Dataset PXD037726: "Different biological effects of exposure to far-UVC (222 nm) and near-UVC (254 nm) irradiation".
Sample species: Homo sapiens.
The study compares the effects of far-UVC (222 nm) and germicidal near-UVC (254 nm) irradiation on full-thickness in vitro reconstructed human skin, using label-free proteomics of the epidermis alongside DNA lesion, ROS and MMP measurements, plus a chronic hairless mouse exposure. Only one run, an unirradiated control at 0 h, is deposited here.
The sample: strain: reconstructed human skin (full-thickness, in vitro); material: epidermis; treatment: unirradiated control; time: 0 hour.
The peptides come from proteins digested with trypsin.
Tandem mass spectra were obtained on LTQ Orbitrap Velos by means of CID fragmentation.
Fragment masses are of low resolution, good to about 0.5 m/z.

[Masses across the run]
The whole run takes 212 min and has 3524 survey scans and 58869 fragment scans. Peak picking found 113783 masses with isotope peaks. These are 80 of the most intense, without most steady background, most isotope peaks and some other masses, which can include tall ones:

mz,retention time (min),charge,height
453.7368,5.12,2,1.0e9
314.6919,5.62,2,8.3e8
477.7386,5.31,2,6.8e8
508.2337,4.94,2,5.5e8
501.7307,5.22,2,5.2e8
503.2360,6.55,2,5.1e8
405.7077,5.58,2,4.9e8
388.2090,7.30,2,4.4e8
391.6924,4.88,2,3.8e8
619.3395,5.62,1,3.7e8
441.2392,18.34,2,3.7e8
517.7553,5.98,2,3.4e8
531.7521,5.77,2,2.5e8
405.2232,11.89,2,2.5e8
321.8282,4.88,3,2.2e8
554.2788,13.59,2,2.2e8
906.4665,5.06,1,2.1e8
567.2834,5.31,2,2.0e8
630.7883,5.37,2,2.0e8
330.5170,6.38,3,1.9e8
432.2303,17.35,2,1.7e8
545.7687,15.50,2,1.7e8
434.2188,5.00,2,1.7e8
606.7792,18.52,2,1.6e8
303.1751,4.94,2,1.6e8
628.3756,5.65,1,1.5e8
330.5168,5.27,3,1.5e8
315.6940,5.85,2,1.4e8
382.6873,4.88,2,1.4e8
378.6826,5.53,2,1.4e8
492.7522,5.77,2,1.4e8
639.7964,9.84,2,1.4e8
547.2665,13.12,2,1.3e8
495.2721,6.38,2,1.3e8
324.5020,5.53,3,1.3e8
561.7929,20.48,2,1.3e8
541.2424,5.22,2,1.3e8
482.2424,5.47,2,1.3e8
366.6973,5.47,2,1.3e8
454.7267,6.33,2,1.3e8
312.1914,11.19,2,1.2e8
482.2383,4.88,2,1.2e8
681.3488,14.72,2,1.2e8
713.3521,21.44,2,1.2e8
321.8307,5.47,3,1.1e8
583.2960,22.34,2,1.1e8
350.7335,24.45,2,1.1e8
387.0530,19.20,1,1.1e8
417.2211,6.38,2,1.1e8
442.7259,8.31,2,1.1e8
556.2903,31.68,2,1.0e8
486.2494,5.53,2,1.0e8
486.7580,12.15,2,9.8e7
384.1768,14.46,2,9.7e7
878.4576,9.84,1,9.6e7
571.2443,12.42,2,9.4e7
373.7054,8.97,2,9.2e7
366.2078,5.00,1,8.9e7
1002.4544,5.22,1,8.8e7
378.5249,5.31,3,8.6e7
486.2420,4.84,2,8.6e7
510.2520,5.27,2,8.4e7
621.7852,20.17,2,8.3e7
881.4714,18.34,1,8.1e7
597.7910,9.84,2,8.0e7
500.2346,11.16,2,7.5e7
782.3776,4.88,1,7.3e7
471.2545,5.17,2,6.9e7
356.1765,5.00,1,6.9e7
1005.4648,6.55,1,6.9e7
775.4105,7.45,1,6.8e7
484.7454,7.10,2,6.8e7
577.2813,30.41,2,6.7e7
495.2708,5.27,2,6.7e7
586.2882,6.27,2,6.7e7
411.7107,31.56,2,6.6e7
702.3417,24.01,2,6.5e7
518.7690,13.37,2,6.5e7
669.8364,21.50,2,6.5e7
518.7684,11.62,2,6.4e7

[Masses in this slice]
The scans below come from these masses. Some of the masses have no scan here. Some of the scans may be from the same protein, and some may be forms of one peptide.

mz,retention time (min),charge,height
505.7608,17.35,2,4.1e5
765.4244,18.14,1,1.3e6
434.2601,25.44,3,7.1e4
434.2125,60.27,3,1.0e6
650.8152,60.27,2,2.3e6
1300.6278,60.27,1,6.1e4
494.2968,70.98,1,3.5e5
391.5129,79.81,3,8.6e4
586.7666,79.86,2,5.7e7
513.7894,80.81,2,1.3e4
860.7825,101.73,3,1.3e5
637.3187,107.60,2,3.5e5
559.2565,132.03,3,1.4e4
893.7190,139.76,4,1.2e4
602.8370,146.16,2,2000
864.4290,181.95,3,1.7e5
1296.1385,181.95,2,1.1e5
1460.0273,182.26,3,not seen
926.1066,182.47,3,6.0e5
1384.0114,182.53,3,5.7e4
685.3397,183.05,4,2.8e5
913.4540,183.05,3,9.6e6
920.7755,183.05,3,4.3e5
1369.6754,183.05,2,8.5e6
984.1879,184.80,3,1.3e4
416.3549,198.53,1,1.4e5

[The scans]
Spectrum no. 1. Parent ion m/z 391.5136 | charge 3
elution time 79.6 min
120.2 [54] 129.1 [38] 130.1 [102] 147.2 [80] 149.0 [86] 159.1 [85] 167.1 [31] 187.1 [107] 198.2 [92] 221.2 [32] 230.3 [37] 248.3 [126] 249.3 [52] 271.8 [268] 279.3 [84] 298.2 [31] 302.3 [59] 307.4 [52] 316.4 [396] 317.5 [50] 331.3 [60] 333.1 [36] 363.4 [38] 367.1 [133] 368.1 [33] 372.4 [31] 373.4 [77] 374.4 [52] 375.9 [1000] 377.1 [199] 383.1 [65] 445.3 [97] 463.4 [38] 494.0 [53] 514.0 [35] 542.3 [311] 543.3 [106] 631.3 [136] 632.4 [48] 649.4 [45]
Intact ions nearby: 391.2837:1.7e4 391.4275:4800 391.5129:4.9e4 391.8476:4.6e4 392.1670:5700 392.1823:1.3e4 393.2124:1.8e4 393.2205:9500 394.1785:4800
Matched peaks: 316.4 [b5²⁺] | 542.3 [y4] | 271.8 [y4²⁺] | 631.3 [b5] | 248.3 [y2] | 187.1 [b2] | 543.3 [y4 13C] | 130.1 [y1-NH3] | 445.3 [b4] | 198.2 [y3²⁺] | 147.2 [y1] | 120.2 [imm F] | 494.0 [y7²⁺] | 632.4 [b5 13C] | 463.4 [b7²⁺] | 129.1 [y1-H2O] | 298.2 [b3-H2O]
Candidate: DAEEWFFTK
Est. probability: 0.99
Protein: Keratin, type I cytoskeletal 14 (KRT14, P02533) (or a close relative)

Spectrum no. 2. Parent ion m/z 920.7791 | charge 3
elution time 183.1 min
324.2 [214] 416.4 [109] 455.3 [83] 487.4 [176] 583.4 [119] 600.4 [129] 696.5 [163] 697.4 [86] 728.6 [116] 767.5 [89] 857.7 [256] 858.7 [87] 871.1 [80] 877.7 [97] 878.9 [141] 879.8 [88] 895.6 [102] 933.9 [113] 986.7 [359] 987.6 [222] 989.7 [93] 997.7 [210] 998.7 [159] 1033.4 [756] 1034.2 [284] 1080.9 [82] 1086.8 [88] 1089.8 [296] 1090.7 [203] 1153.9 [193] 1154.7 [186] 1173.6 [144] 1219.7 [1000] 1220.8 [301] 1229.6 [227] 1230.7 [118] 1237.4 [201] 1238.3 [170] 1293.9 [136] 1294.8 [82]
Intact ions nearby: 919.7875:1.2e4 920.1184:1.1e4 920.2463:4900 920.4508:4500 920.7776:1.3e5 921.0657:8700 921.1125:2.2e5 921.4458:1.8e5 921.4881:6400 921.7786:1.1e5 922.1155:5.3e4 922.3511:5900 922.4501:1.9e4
Matched peaks: 1033.4 [y18²⁺] | 986.7 [y8] | 1089.8 [y19²⁺] | 857.7 [y7] | 1229.6 [y11] | 987.6 [y8 13C] | 324.2 [b2] | 997.7 [y17²⁺] | 1237.4 [b21²⁺] | 1153.9 [y20²⁺] | 487.4 [y4] | 696.5 [b5] | 1293.9 [b22²⁺] | 600.4 [y5] | 583.4 [b4] | 1230.7 [y11 13C] | 728.6 [y6] | 933.9 [y16²⁺] | 416.4 [y3] | 895.6 [b7] | 767.5 [b6] | 858.7 [y7 13C] | 697.4 [b5 13C] | 455.3 [b3] | 1080.9 [y19-H2O²⁺ or b18²⁺]
Candidate: YC[Carbamidomethyl]MQLAQIQEMIGSVEEQLAQLR with a sodium ion in place of a proton (+21.982 Da); the site is not settled
Est. probability: 0.90
Protein: Keratin, type I cytoskeletal 14 (KRT14, P02533) (or a close relative)

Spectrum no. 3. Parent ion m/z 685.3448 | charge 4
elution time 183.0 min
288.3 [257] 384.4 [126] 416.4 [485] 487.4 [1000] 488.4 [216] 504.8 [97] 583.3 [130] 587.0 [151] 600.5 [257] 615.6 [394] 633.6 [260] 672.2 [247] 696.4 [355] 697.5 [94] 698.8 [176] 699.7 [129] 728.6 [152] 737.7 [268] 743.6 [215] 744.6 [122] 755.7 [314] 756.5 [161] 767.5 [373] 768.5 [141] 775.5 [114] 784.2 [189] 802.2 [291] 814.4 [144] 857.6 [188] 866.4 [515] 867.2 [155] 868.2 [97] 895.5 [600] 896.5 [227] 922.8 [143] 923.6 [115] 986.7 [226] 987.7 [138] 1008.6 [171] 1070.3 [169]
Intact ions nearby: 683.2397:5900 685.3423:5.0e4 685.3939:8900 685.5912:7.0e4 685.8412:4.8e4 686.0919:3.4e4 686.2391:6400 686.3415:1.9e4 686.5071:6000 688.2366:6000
Compared with scan 2, the neutral mass is about 21.97 Da lighter. Recurring here: that scan's b5, b6, b7, y3, y4, y5, y6 and y7. Shifted by that mass, divided by the ion's charge: that scan's y16²⁺ to 922.8.
Matched peaks: 487.4 [y4] | 895.5 [b7] | 866.4 [y15²⁺] | 416.4 [y3] | 615.6 [y11²⁺] | 767.5 [b6] | 696.4 [b5] | 755.7 [b12²⁺] | 802.2 [y14²⁺] | 737.7 [y13²⁺] | 288.3 [y2] | 600.5 [y5] | 672.2 [y12²⁺] | 896.5 [b7 13C] | 986.7 [y8 or y17²⁺] | 488.4 [y4 13C] | 784.2 [b13²⁺] | 857.6 [y7] | 698.8 [b11²⁺] | 1008.6 [b8] | 1070.3 [b18²⁺ or y19-NH3²⁺] | 728.6 [y6] | 587.0 [y10²⁺] | 922.8 [y16²⁺] | 768.5 [b6 13C] | 583.3 [b4] | 384.4 [b6²⁺] | 697.5 [b5 13C]
Candidate: YC[Carbamidomethyl]MQLAQIQEMIGSVEEQLAQLR
Est. probability: 0.99
Protein: Keratin, type I cytoskeletal 14 (KRT14, P02533) (or a close relative)

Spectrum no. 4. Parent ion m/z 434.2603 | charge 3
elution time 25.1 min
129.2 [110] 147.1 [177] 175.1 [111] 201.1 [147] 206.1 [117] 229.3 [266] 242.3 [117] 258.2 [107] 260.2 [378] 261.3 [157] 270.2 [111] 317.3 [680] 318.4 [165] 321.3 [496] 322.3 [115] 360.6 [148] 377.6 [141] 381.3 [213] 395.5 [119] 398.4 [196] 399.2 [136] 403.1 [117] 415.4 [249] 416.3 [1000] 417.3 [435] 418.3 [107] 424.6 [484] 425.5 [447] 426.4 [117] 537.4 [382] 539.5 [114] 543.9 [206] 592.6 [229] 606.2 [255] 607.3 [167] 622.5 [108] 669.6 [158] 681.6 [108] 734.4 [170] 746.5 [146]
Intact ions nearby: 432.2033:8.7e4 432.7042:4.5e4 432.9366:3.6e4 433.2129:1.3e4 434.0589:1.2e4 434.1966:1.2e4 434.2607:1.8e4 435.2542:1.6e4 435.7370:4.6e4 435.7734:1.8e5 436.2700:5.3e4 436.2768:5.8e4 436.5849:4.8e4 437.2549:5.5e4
Matched peaks: 398.4 [y4] | 147.1 [y1] | 539.5 [b6]
Candidate: LPASGLPGPLPPGK
Est. probability: 0.60
Alternative assignments: other (0.40)
Protein: Trinucleotide repeat-containing gene 18 protein (TNRC18, O15417), if the peptide is right

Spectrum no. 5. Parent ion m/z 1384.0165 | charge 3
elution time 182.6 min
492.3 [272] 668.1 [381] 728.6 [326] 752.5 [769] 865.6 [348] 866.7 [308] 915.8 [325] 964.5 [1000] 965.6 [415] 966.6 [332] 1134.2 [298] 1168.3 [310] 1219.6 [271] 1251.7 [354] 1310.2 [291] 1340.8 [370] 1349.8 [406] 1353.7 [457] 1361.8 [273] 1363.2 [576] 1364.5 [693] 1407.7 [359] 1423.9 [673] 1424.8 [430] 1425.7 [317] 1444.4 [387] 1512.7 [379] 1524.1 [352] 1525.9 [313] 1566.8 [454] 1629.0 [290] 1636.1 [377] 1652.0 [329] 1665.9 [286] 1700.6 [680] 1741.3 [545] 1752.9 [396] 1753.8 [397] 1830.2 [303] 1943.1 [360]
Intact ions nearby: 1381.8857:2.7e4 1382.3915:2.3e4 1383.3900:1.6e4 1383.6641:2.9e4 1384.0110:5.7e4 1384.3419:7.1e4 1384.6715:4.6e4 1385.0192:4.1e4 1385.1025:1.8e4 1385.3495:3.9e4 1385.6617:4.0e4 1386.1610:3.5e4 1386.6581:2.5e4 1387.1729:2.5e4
Matched peaks: 964.5 [y8] | 752.5 [y6] | 1364.5 [b24²⁺] | 1423.9 [y13] | 1741.3 [y31²⁺] | 1424.8 [y13 13C] | 965.6 [y8 13C] | 1753.8 [y16 13C] | 1752.9 [y16] | 1251.7 [y11] | 865.6 [y7] | 1652.0 [y15] | 1310.2 [y24-H2O²⁺] | 1629.0 [b14]
Candidate: SLPEEINFIHSVFDAELSQLQTQ[Deamidated]VGDTSVVLSM[Oxidation]DNNR
Est. probability: 0.50
Alternative assignments: SLPEEINFIHSVFDAELSQLQTQVGDTSVVLSM[Oxidation]DNNR with an M+1 precursor (0.10); SLPEEIN[Deamidated]FIHSVFDAELSQLQTQVGDTSVVLSM[Oxidation]DNNR (0.05); SLPEEINFIHSVFDAELSQLQ[Deamidated]TQVGDTSVVLSM[Oxidation]DNNR (0.05); other (0.30)
Protein: Keratin, type II cytoskeletal 75 (KRT75, O95678) (or a close relative), if the peptide is right

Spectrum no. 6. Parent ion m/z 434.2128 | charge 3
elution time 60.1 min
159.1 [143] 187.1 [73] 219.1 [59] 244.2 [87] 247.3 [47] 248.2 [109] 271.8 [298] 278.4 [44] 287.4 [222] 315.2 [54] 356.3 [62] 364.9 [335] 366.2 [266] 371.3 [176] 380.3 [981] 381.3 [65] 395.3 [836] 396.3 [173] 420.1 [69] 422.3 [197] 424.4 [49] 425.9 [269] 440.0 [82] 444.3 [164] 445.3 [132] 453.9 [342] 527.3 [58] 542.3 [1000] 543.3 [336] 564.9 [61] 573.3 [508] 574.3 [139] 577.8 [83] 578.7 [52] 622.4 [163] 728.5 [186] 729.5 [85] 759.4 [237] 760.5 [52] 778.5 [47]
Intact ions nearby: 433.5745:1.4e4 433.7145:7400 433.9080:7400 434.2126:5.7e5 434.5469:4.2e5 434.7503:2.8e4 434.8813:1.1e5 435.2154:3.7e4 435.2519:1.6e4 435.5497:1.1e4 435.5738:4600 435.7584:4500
Compared with scan 1, this peptide measures about 128.10 Da heavier. The peaks in common include that scan's y2, y4 and y4²⁺. Shifted by that mass, divided by the ion's charge: that scan's b2 to 315.2 (b3 here), b4 to 573.3 (b5 here), b5 to 759.4 (b6 here), b5²⁺ to 380.3 (b6²⁺ here), b7²⁺ to 527.3 (b8²⁺ here).
Matched peaks: 542.3 [y4] | 380.3 [b6²⁺] | 395.3 [y3] | 573.3 [b5] | 453.9 [b7²⁺] | 543.3 [y4 13C] | 364.9 [y5²⁺] | 271.8 [y4²⁺] | 759.4 [b6] | 287.4 [b5²⁺] | 728.5 [y5] | 371.3 [b6-H2O²⁺] | 396.3 [y3 13C] | 444.3 [b4] | 159.1 [imm W] | 574.3 [b5 13C] | 248.2 [y2] | 244.2 [b2] | 729.5 [y5 13C] | 577.8 [b9²⁺ or y9-H2O²⁺] | 527.3 [b8²⁺] | 315.2 [b3] | 760.5 [b6 13C]
Candidate: KDAEEWFFTK
Est. probability: 0.99
Protein: Keratin, type I cytoskeletal 14 (KRT14, P02533) (or a close relative)

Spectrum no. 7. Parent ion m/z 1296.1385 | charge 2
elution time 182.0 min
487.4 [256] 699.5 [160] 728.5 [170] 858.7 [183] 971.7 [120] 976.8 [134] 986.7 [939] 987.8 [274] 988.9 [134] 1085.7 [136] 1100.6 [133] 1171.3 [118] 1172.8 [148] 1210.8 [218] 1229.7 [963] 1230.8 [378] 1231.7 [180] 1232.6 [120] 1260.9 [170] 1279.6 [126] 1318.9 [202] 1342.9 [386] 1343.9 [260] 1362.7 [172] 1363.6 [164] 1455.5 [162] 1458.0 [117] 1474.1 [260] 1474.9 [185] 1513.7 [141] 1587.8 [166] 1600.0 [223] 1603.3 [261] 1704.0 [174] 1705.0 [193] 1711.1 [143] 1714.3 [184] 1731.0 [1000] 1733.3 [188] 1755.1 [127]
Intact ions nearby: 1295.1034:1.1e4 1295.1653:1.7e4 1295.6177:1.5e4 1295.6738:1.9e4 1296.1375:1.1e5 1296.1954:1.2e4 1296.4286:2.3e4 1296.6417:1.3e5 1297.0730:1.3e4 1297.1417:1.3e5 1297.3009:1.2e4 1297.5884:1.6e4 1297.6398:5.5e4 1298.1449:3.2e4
Relative to scan 2, the neutral mass is about 169.05 Da lighter. Recurring here: that scan's y4, y6 and y11.
Matched peaks: 1731.0 [y15] | 1229.7 [y11] | 986.7 [y8 or y17²⁺] | 1342.9 [y12] | 1230.8 [y11 13C] | 1343.9 [y12 13C] | 1474.1 [y13] | 487.4 [y4] | 1474.9 [y13 13C] | 1362.7 [b11] | 728.5 [y6] | 1587.8 [b14-H2O] | 1363.6 [b11 13C] | 1172.8 [y10] | 1085.7 [y9] | 1100.6 [b9-H2O]
Candidate: C[Carbamidomethyl]M[Oxidation]QLAQIQEMIGSVEEQLAQLR
Est. probability: 0.90
Protein: Keratin, type I cytoskeletal 14 (KRT14, P02533) (or a close relative)

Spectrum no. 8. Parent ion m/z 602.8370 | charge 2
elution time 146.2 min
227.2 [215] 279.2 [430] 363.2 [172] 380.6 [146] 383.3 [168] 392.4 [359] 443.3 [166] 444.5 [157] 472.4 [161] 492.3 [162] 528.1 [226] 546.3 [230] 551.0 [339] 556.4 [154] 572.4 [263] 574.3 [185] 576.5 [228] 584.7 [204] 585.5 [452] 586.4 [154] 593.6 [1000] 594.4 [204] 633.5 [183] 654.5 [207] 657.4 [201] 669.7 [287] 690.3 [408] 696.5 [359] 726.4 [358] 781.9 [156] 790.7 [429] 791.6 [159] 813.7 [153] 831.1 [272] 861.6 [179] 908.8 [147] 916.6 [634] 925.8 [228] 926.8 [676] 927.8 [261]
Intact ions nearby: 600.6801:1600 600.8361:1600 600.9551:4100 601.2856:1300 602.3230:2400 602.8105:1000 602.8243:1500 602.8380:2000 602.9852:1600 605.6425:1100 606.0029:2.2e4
Matched peaks: 593.6 [p-H2O²⁺] | 690.3 [b7] | 669.7 [y6] | 572.4 [y5] | 633.5 [b6]
Candidate: [Acetyl]-MPPPAPGARLR
Est. probability: 0.55
Alternative assignments: other (0.45)
Protein: IgLON family member 5 (IGLON5, A6NGN9), if the peptide is right

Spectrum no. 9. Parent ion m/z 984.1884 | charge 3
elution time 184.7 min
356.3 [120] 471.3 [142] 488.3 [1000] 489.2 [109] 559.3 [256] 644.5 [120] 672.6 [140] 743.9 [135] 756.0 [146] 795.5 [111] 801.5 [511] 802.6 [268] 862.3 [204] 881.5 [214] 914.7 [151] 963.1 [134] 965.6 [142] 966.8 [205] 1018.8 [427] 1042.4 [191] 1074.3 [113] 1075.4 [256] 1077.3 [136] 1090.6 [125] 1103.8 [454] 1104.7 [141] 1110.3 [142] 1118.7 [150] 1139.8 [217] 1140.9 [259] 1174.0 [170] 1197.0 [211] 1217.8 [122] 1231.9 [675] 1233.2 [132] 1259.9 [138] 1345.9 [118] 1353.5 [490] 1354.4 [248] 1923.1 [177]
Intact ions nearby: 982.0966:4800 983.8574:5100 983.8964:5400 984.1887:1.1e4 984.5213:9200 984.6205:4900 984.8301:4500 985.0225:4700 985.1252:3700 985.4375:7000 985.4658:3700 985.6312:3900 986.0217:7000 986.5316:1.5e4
Matched peaks: 488.3 [y5] | 1231.9 [b24²⁺] | 801.5 [y8] | 1103.8 [b12] | 1018.8 [b20²⁺] | 802.6 [y8 13C] | 559.3 [y6] | 1075.4 [b21²⁺] | 1139.8 [b22²⁺] | 862.3 [b17²⁺ or b9] | 1923.1 [b19] | 914.7 [y9] | 471.3 [y5-NH3] | 1104.7 [b12 13C] | 672.6 [y7] | 356.3 [b5] | 1345.9 [b14] | 489.2 [y5 13C]
Candidate: VGAGAPVYM[Oxidation]AAVLEYLTAEILELAGNAAR with an M+1 precursor
Est. probability: 0.90

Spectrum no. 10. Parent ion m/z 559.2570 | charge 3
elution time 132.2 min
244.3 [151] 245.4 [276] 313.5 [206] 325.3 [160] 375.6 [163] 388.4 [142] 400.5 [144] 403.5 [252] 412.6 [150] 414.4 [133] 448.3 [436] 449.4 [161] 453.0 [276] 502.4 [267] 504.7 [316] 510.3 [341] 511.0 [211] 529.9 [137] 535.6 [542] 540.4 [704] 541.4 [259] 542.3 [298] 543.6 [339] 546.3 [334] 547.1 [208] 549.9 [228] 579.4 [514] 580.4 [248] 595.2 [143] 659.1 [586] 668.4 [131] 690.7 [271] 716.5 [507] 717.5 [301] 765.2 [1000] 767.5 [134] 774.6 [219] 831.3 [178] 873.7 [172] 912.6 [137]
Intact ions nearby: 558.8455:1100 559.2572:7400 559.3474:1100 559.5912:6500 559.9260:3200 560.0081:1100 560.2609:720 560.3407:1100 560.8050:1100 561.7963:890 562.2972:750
Matched peaks: 765.2 [y11²⁺ or y5] | 540.4 [b8-H2O²⁺] | 659.1 [y9²⁺] | 579.4 [y4] | 716.5 [y10²⁺] | 448.3 [y3] | 510.3 [y11³⁺] | 546.3 [b4] | 245.4 [b2] | 580.4 [y4 13C] | 774.6 [b6] | 449.4 [y3 13C]
Candidate: FPDWLDHWMLC[Carbamidomethyl]R
Est. probability: 0.99
Protein: Metalloreductase STEAP4 (STEAP4, Q687X5)

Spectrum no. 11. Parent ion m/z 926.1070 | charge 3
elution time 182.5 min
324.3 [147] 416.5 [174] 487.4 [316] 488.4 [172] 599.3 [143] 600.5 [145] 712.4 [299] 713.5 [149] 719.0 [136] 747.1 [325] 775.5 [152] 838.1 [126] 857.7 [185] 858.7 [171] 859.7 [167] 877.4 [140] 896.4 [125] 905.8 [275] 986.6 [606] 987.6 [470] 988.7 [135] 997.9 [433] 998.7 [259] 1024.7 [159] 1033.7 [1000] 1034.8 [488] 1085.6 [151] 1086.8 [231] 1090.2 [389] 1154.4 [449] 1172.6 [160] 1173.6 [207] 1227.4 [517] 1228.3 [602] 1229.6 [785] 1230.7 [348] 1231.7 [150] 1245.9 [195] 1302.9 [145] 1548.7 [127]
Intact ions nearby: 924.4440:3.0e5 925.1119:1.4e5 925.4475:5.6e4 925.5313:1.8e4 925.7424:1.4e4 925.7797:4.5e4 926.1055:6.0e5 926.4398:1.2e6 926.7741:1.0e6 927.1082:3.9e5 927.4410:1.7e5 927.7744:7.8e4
Against scan 2, this peptide measures about 15.98 Da heavier. Shared peaks include scan 2's b2, y3, y4, y5, y7, y8, y11 and y17²⁺. Shifted by that mass: scan 2's b4 to 599.3, b5 to 712.4.
Matched peaks: 1229.6 [y11] | 986.6 [y8] | 1227.4 [y21²⁺] | 987.6 [y8 13C] | 997.9 [y17²⁺] | 1230.7 [y11 13C] | 487.4 [y4] | 712.4 [b5] | 857.7 [y7] | 416.5 [y3] | 1172.6 [y10] | 1085.6 [y9] | 713.5 [b5 13C] | 324.3 [b2] | 600.5 [y5] | 599.3 [b4] | 877.4 [y15²⁺] | 896.4 [b15²⁺]
Candidate: YC[Carbamidomethyl]M[Oxidation]QLAQIQEMIGSVEEQLAQLR, carrying a sodium ion in place of a proton (+21.982 Da) at an undetermined site
Est. probability: 0.80
Alternative assignments: YC[Carbamidomethyl]MQLAQIQEM[Oxidation]IGSVEEQLAQLR and a sodium ion in place of a proton (+21.982 Da), position not fixed by the fragments (0.05)
Protein: Keratin, type I cytoskeletal 14 (KRT14, P02533) (or a close relative)

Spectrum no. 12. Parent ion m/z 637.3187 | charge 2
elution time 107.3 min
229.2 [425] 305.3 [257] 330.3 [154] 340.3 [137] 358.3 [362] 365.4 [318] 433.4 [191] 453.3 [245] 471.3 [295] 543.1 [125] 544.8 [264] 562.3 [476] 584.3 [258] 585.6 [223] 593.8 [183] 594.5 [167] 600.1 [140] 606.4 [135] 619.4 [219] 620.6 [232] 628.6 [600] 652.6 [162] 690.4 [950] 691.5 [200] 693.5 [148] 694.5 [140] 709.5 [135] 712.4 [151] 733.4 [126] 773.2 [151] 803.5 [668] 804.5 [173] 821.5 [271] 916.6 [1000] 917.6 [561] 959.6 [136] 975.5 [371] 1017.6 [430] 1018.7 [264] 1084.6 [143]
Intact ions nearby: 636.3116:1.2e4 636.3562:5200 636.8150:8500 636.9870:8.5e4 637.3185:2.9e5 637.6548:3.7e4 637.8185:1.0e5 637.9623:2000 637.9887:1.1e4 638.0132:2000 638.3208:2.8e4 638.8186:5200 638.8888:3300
Matched peaks: 628.6 [p-H2O²⁺] | 562.3 [y5] | 305.3 [y3] | 433.4 [y4] | 712.4 [b7]
Candidate: EPGGEIEEKTGK
Est. probability: 0.90
Protein: Inositol hexakisphosphate and diphosphoinositol-pentakisphosphate kinase 1 (PPIP5K1, Q6PFW1)

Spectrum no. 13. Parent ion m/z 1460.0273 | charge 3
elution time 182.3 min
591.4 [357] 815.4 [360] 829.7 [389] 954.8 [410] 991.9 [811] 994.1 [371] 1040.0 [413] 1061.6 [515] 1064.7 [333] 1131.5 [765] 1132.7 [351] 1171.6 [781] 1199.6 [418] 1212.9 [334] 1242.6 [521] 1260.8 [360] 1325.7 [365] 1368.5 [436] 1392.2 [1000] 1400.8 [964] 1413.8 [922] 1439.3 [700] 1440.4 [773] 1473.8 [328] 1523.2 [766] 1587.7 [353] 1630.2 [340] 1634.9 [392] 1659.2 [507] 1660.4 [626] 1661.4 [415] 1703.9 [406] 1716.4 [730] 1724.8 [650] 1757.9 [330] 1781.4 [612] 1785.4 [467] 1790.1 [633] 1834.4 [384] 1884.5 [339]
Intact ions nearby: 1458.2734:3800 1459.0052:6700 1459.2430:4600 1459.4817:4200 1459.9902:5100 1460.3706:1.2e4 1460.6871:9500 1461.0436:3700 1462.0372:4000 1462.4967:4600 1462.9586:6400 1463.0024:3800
Matched peaks: 1171.6 [y20²⁺ or b11-H2O] | 1131.5 [y10] | 1439.3 [b25²⁺] | 1061.6 [b9] | 1659.2 [y29²⁺] | 1132.7 [y10 13C]
Candidate: AAPFNNWMEGAM[Oxidation]EDLQDTFIVHTIEEIQGLTTAHEQFK
Est. probability: 0.50
Alternative assignments: AAPFNNWM[Oxidation]EGAMEDLQDTFIVHTIEEIQGLTTAHEQFK (0.05); other (0.45)
Protein: Alpha-actinin-1 (ACTN1, P12814), if the peptide is right

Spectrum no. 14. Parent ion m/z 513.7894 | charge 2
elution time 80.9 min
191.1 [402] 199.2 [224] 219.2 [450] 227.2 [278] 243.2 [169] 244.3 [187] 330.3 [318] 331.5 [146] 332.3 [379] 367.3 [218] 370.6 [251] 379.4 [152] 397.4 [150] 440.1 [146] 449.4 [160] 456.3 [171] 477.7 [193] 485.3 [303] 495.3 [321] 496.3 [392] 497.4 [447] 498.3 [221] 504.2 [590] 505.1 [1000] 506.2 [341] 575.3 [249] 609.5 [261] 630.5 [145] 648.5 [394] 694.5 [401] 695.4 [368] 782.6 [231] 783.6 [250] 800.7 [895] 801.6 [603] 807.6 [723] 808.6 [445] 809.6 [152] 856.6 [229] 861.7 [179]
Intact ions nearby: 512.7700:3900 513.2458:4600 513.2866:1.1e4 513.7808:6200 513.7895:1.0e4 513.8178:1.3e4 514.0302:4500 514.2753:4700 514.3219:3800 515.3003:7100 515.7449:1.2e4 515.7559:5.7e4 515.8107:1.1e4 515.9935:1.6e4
Matched peaks: 505.1 [p-H2O²⁺] | 496.3 [y4] | 609.5 [y5] | 783.6 [y7] | 244.3 [b2] | 379.4 [y3-H2O] | 397.4 [y3] | 630.5 [b6]
Candidate: WGSSLVIHK
Est. probability: 0.90
Protein: Zinc finger protein 331 (ZNF331, Q9NQX6)

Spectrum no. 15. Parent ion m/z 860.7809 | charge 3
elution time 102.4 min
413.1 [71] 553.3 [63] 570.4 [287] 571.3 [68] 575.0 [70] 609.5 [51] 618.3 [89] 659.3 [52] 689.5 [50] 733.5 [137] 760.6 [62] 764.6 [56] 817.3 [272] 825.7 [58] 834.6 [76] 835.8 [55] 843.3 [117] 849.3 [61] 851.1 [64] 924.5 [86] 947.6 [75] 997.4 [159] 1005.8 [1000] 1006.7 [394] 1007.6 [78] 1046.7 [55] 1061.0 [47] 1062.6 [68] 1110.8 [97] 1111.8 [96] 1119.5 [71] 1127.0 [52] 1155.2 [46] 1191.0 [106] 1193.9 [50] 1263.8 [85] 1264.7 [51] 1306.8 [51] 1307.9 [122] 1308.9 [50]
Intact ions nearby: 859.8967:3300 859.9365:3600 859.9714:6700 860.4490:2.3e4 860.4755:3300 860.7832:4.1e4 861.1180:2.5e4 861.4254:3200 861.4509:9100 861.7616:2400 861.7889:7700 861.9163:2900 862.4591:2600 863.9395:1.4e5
Matched peaks: 1005.8 [y18²⁺] | 570.4 [b5] | 817.3 [b15²⁺] | 733.5 [y6] | 1191.0 [y21²⁺] | 618.3 [y5] | 834.6 [y7] | 947.6 [y8] | 571.3 [b5 13C] | 553.3 [b5-NH3] | 764.6 [b7] | 1046.7 [y9]
Candidate: AQEQIPPGVYHISLVLTDSQNNR with an M+1 precursor
Est. probability: 0.35
Alternative assignments: AQEQ[Deamidated]IPPGVYHISLVLTDSQNNR (0.10); other (0.55)
Protein: Desmoglein-3 (DSG3, P32926), if the peptide is right

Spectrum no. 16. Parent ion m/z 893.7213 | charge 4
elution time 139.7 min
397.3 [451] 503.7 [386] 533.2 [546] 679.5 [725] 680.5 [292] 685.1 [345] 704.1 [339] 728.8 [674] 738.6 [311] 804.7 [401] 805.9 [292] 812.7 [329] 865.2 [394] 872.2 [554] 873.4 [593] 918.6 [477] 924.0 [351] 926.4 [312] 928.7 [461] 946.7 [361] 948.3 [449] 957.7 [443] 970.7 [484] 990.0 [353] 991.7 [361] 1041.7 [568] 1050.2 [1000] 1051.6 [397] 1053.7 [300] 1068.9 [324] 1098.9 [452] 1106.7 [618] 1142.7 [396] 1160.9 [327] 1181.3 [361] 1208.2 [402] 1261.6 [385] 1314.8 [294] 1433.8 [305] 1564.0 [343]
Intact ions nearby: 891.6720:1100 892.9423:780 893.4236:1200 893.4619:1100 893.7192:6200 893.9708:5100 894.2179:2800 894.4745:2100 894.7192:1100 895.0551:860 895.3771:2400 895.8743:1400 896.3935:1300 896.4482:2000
Matched peaks: 1050.2 [y20²⁺] | 679.5 [b6] | 1106.7 [y21²⁺] | 533.2 [y5] | 918.6 [y9] | 804.7 [y8] | 946.7 [b9] | 680.5 [b6 13C]
Candidate: TELATYPGIIVSNIC[Carbamidomethyl]PGPVQSNIVENSLAGEVTK with an M+1 precursor
Est. probability: 0.30
Alternative assignments: TELATYPGIIVSNIC[Carbamidomethyl]PGPVQSN[Deamidated]IVENSLAGEVTK (0.15); TELATYPGIIVSNIC[Carbamidomethyl]PGPVQ[Deamidated]SNIVENSLAGEVTK (0.10); other (0.45)
Protein: Dehydrogenase/reductase SDR family member 7 (DHRS7, Q9Y394), if the peptide is right

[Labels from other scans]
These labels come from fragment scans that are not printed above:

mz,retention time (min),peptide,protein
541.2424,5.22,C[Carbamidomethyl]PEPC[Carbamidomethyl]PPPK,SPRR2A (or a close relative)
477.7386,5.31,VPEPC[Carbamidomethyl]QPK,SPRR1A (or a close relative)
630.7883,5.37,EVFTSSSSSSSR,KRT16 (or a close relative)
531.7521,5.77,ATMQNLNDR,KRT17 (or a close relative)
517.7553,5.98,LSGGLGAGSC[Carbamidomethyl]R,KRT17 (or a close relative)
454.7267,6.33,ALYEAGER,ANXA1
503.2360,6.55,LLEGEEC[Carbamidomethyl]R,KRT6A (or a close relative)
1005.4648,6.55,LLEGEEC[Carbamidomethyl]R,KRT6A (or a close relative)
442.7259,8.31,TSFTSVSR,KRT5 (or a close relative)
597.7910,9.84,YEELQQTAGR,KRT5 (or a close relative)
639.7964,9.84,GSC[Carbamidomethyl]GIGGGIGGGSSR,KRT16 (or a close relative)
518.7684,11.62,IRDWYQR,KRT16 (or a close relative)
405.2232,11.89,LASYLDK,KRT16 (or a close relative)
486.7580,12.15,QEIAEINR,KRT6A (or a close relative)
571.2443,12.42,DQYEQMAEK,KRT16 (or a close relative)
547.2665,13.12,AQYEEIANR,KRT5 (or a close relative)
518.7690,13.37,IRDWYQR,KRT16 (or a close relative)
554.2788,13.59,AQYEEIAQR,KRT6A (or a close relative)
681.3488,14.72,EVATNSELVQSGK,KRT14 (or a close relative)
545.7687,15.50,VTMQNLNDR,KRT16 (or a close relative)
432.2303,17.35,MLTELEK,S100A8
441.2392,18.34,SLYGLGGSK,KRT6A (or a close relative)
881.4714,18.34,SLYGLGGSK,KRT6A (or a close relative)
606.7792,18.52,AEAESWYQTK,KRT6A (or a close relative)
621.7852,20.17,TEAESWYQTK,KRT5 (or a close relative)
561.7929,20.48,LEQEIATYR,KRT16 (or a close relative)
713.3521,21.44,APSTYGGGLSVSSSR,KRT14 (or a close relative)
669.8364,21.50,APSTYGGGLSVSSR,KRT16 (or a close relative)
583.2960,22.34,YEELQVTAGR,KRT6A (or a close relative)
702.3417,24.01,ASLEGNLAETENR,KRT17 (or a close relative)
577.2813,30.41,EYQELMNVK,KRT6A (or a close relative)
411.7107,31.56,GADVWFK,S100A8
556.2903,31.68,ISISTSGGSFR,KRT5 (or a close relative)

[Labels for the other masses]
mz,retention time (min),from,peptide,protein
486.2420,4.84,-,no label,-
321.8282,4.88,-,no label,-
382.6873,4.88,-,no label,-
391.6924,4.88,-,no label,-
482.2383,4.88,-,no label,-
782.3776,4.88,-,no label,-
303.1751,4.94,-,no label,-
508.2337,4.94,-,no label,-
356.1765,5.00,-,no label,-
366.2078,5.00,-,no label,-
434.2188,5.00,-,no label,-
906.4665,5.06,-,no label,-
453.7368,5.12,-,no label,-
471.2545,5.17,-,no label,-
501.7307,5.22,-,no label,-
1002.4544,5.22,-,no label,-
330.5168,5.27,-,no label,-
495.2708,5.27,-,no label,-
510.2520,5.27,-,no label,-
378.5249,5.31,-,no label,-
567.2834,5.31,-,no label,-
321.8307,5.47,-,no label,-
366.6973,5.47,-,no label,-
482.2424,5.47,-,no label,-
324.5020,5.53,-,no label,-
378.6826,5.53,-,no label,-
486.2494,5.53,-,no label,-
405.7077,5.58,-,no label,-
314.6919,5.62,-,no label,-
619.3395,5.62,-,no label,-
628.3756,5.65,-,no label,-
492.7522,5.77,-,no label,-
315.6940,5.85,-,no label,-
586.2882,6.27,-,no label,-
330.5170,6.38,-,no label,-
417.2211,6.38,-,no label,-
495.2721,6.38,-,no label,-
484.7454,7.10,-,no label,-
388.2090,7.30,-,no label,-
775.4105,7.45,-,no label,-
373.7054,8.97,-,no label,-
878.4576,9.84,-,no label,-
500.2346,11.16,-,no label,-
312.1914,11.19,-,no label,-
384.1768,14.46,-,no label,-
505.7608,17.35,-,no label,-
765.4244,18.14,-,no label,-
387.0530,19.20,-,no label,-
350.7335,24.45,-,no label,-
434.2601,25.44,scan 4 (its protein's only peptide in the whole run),LPASGLPGPLPPGK (uncertain),"TNRC18, if the peptide is right (rests on one peptide)"
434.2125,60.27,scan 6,KDAEEWFFTK,KRT14 (or a close relative)
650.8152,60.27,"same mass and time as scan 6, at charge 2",KDAEEWFFTK,KRT14 (or a close relative)
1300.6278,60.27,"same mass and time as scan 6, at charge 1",KDAEEWFFTK,KRT14 (or a close relative)
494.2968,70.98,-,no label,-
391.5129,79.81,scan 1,DAEEWFFTK,KRT14 (or a close relative)
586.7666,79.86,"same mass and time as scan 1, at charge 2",DAEEWFFTK,KRT14 (or a close relative)
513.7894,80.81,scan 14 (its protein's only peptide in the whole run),WGSSLVIHK,ZNF331 (rests on one peptide)
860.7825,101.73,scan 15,AQEQIPPGVYHISLVLTDSQNNR with an M+1 precursor (only a guess),"DSG3, if the peptide is right"
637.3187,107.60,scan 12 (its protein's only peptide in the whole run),EPGGEIEEKTGK,PPIP5K1 (rests on one peptide)
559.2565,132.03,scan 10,FPDWLDHWMLC[Carbamidomethyl]R,STEAP4
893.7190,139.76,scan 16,TELATYPGIIVSNIC[Carbamidomethyl]PGPVQSNIVENSLAGEVTK with an M+1 precursor (only a guess),"DHRS7, if the peptide is right"
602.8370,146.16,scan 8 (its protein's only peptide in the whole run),[Acetyl]-MPPPAPGARLR (uncertain),"IGLON5, if the peptide is right (rests on one peptide)"
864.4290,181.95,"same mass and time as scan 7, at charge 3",C[Carbamidomethyl]M[Oxidation]QLAQIQEMIGSVEEQLAQLR,KRT14 (or a close relative)
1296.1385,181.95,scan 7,C[Carbamidomethyl]M[Oxidation]QLAQIQEMIGSVEEQLAQLR,KRT14 (or a close relative)
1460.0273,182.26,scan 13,AAPFNNWMEGAM[Oxidation]EDLQDTFIVHTIEEIQGLTTAHEQFK (uncertain),"ACTN1, if the peptide is right"
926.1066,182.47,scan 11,YC[Carbamidomethyl]M[Oxidation]QLAQIQEMIGSVEEQLAQLR with a sodium ion in place of a proton (+21.982 Da); the site is not settled (site uncertain),KRT14 (or a close relative)
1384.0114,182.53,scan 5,SLPEEINFIHSVFDAELSQLQTQ[Deamidated]VGDTSVVLSM[Oxidation]DNNR (uncertain),"KRT75 (or a close relative), if the peptide is right"
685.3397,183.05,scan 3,YC[Carbamidomethyl]MQLAQIQEMIGSVEEQLAQLR,KRT14 (or a close relative)
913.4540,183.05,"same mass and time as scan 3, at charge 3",YC[Carbamidomethyl]MQLAQIQEMIGSVEEQLAQLR,KRT14 (or a close relative)
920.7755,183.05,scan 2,"YC[Carbamidomethyl]MQLAQIQEMIGSVEEQLAQLR, carrying a sodium ion in place of a proton (+21.982 Da) at an undetermined site",KRT14 (or a close relative)
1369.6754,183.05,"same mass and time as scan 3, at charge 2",YC[Carbamidomethyl]MQLAQIQEMIGSVEEQLAQLR,KRT14 (or a close relative)
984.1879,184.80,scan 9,VGAGAPVYM[Oxidation]AAVLEYLTAEILELAGNAAR with an M+1 precursor,-
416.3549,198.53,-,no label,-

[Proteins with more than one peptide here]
- Scans 1, 2, 3, 6, 7 and 11: 4 peptides of Keratin, type I cytoskeletal 14 (KRT14, P02533). These scans cover residues 300-309 and 366-388 of its 472 residues.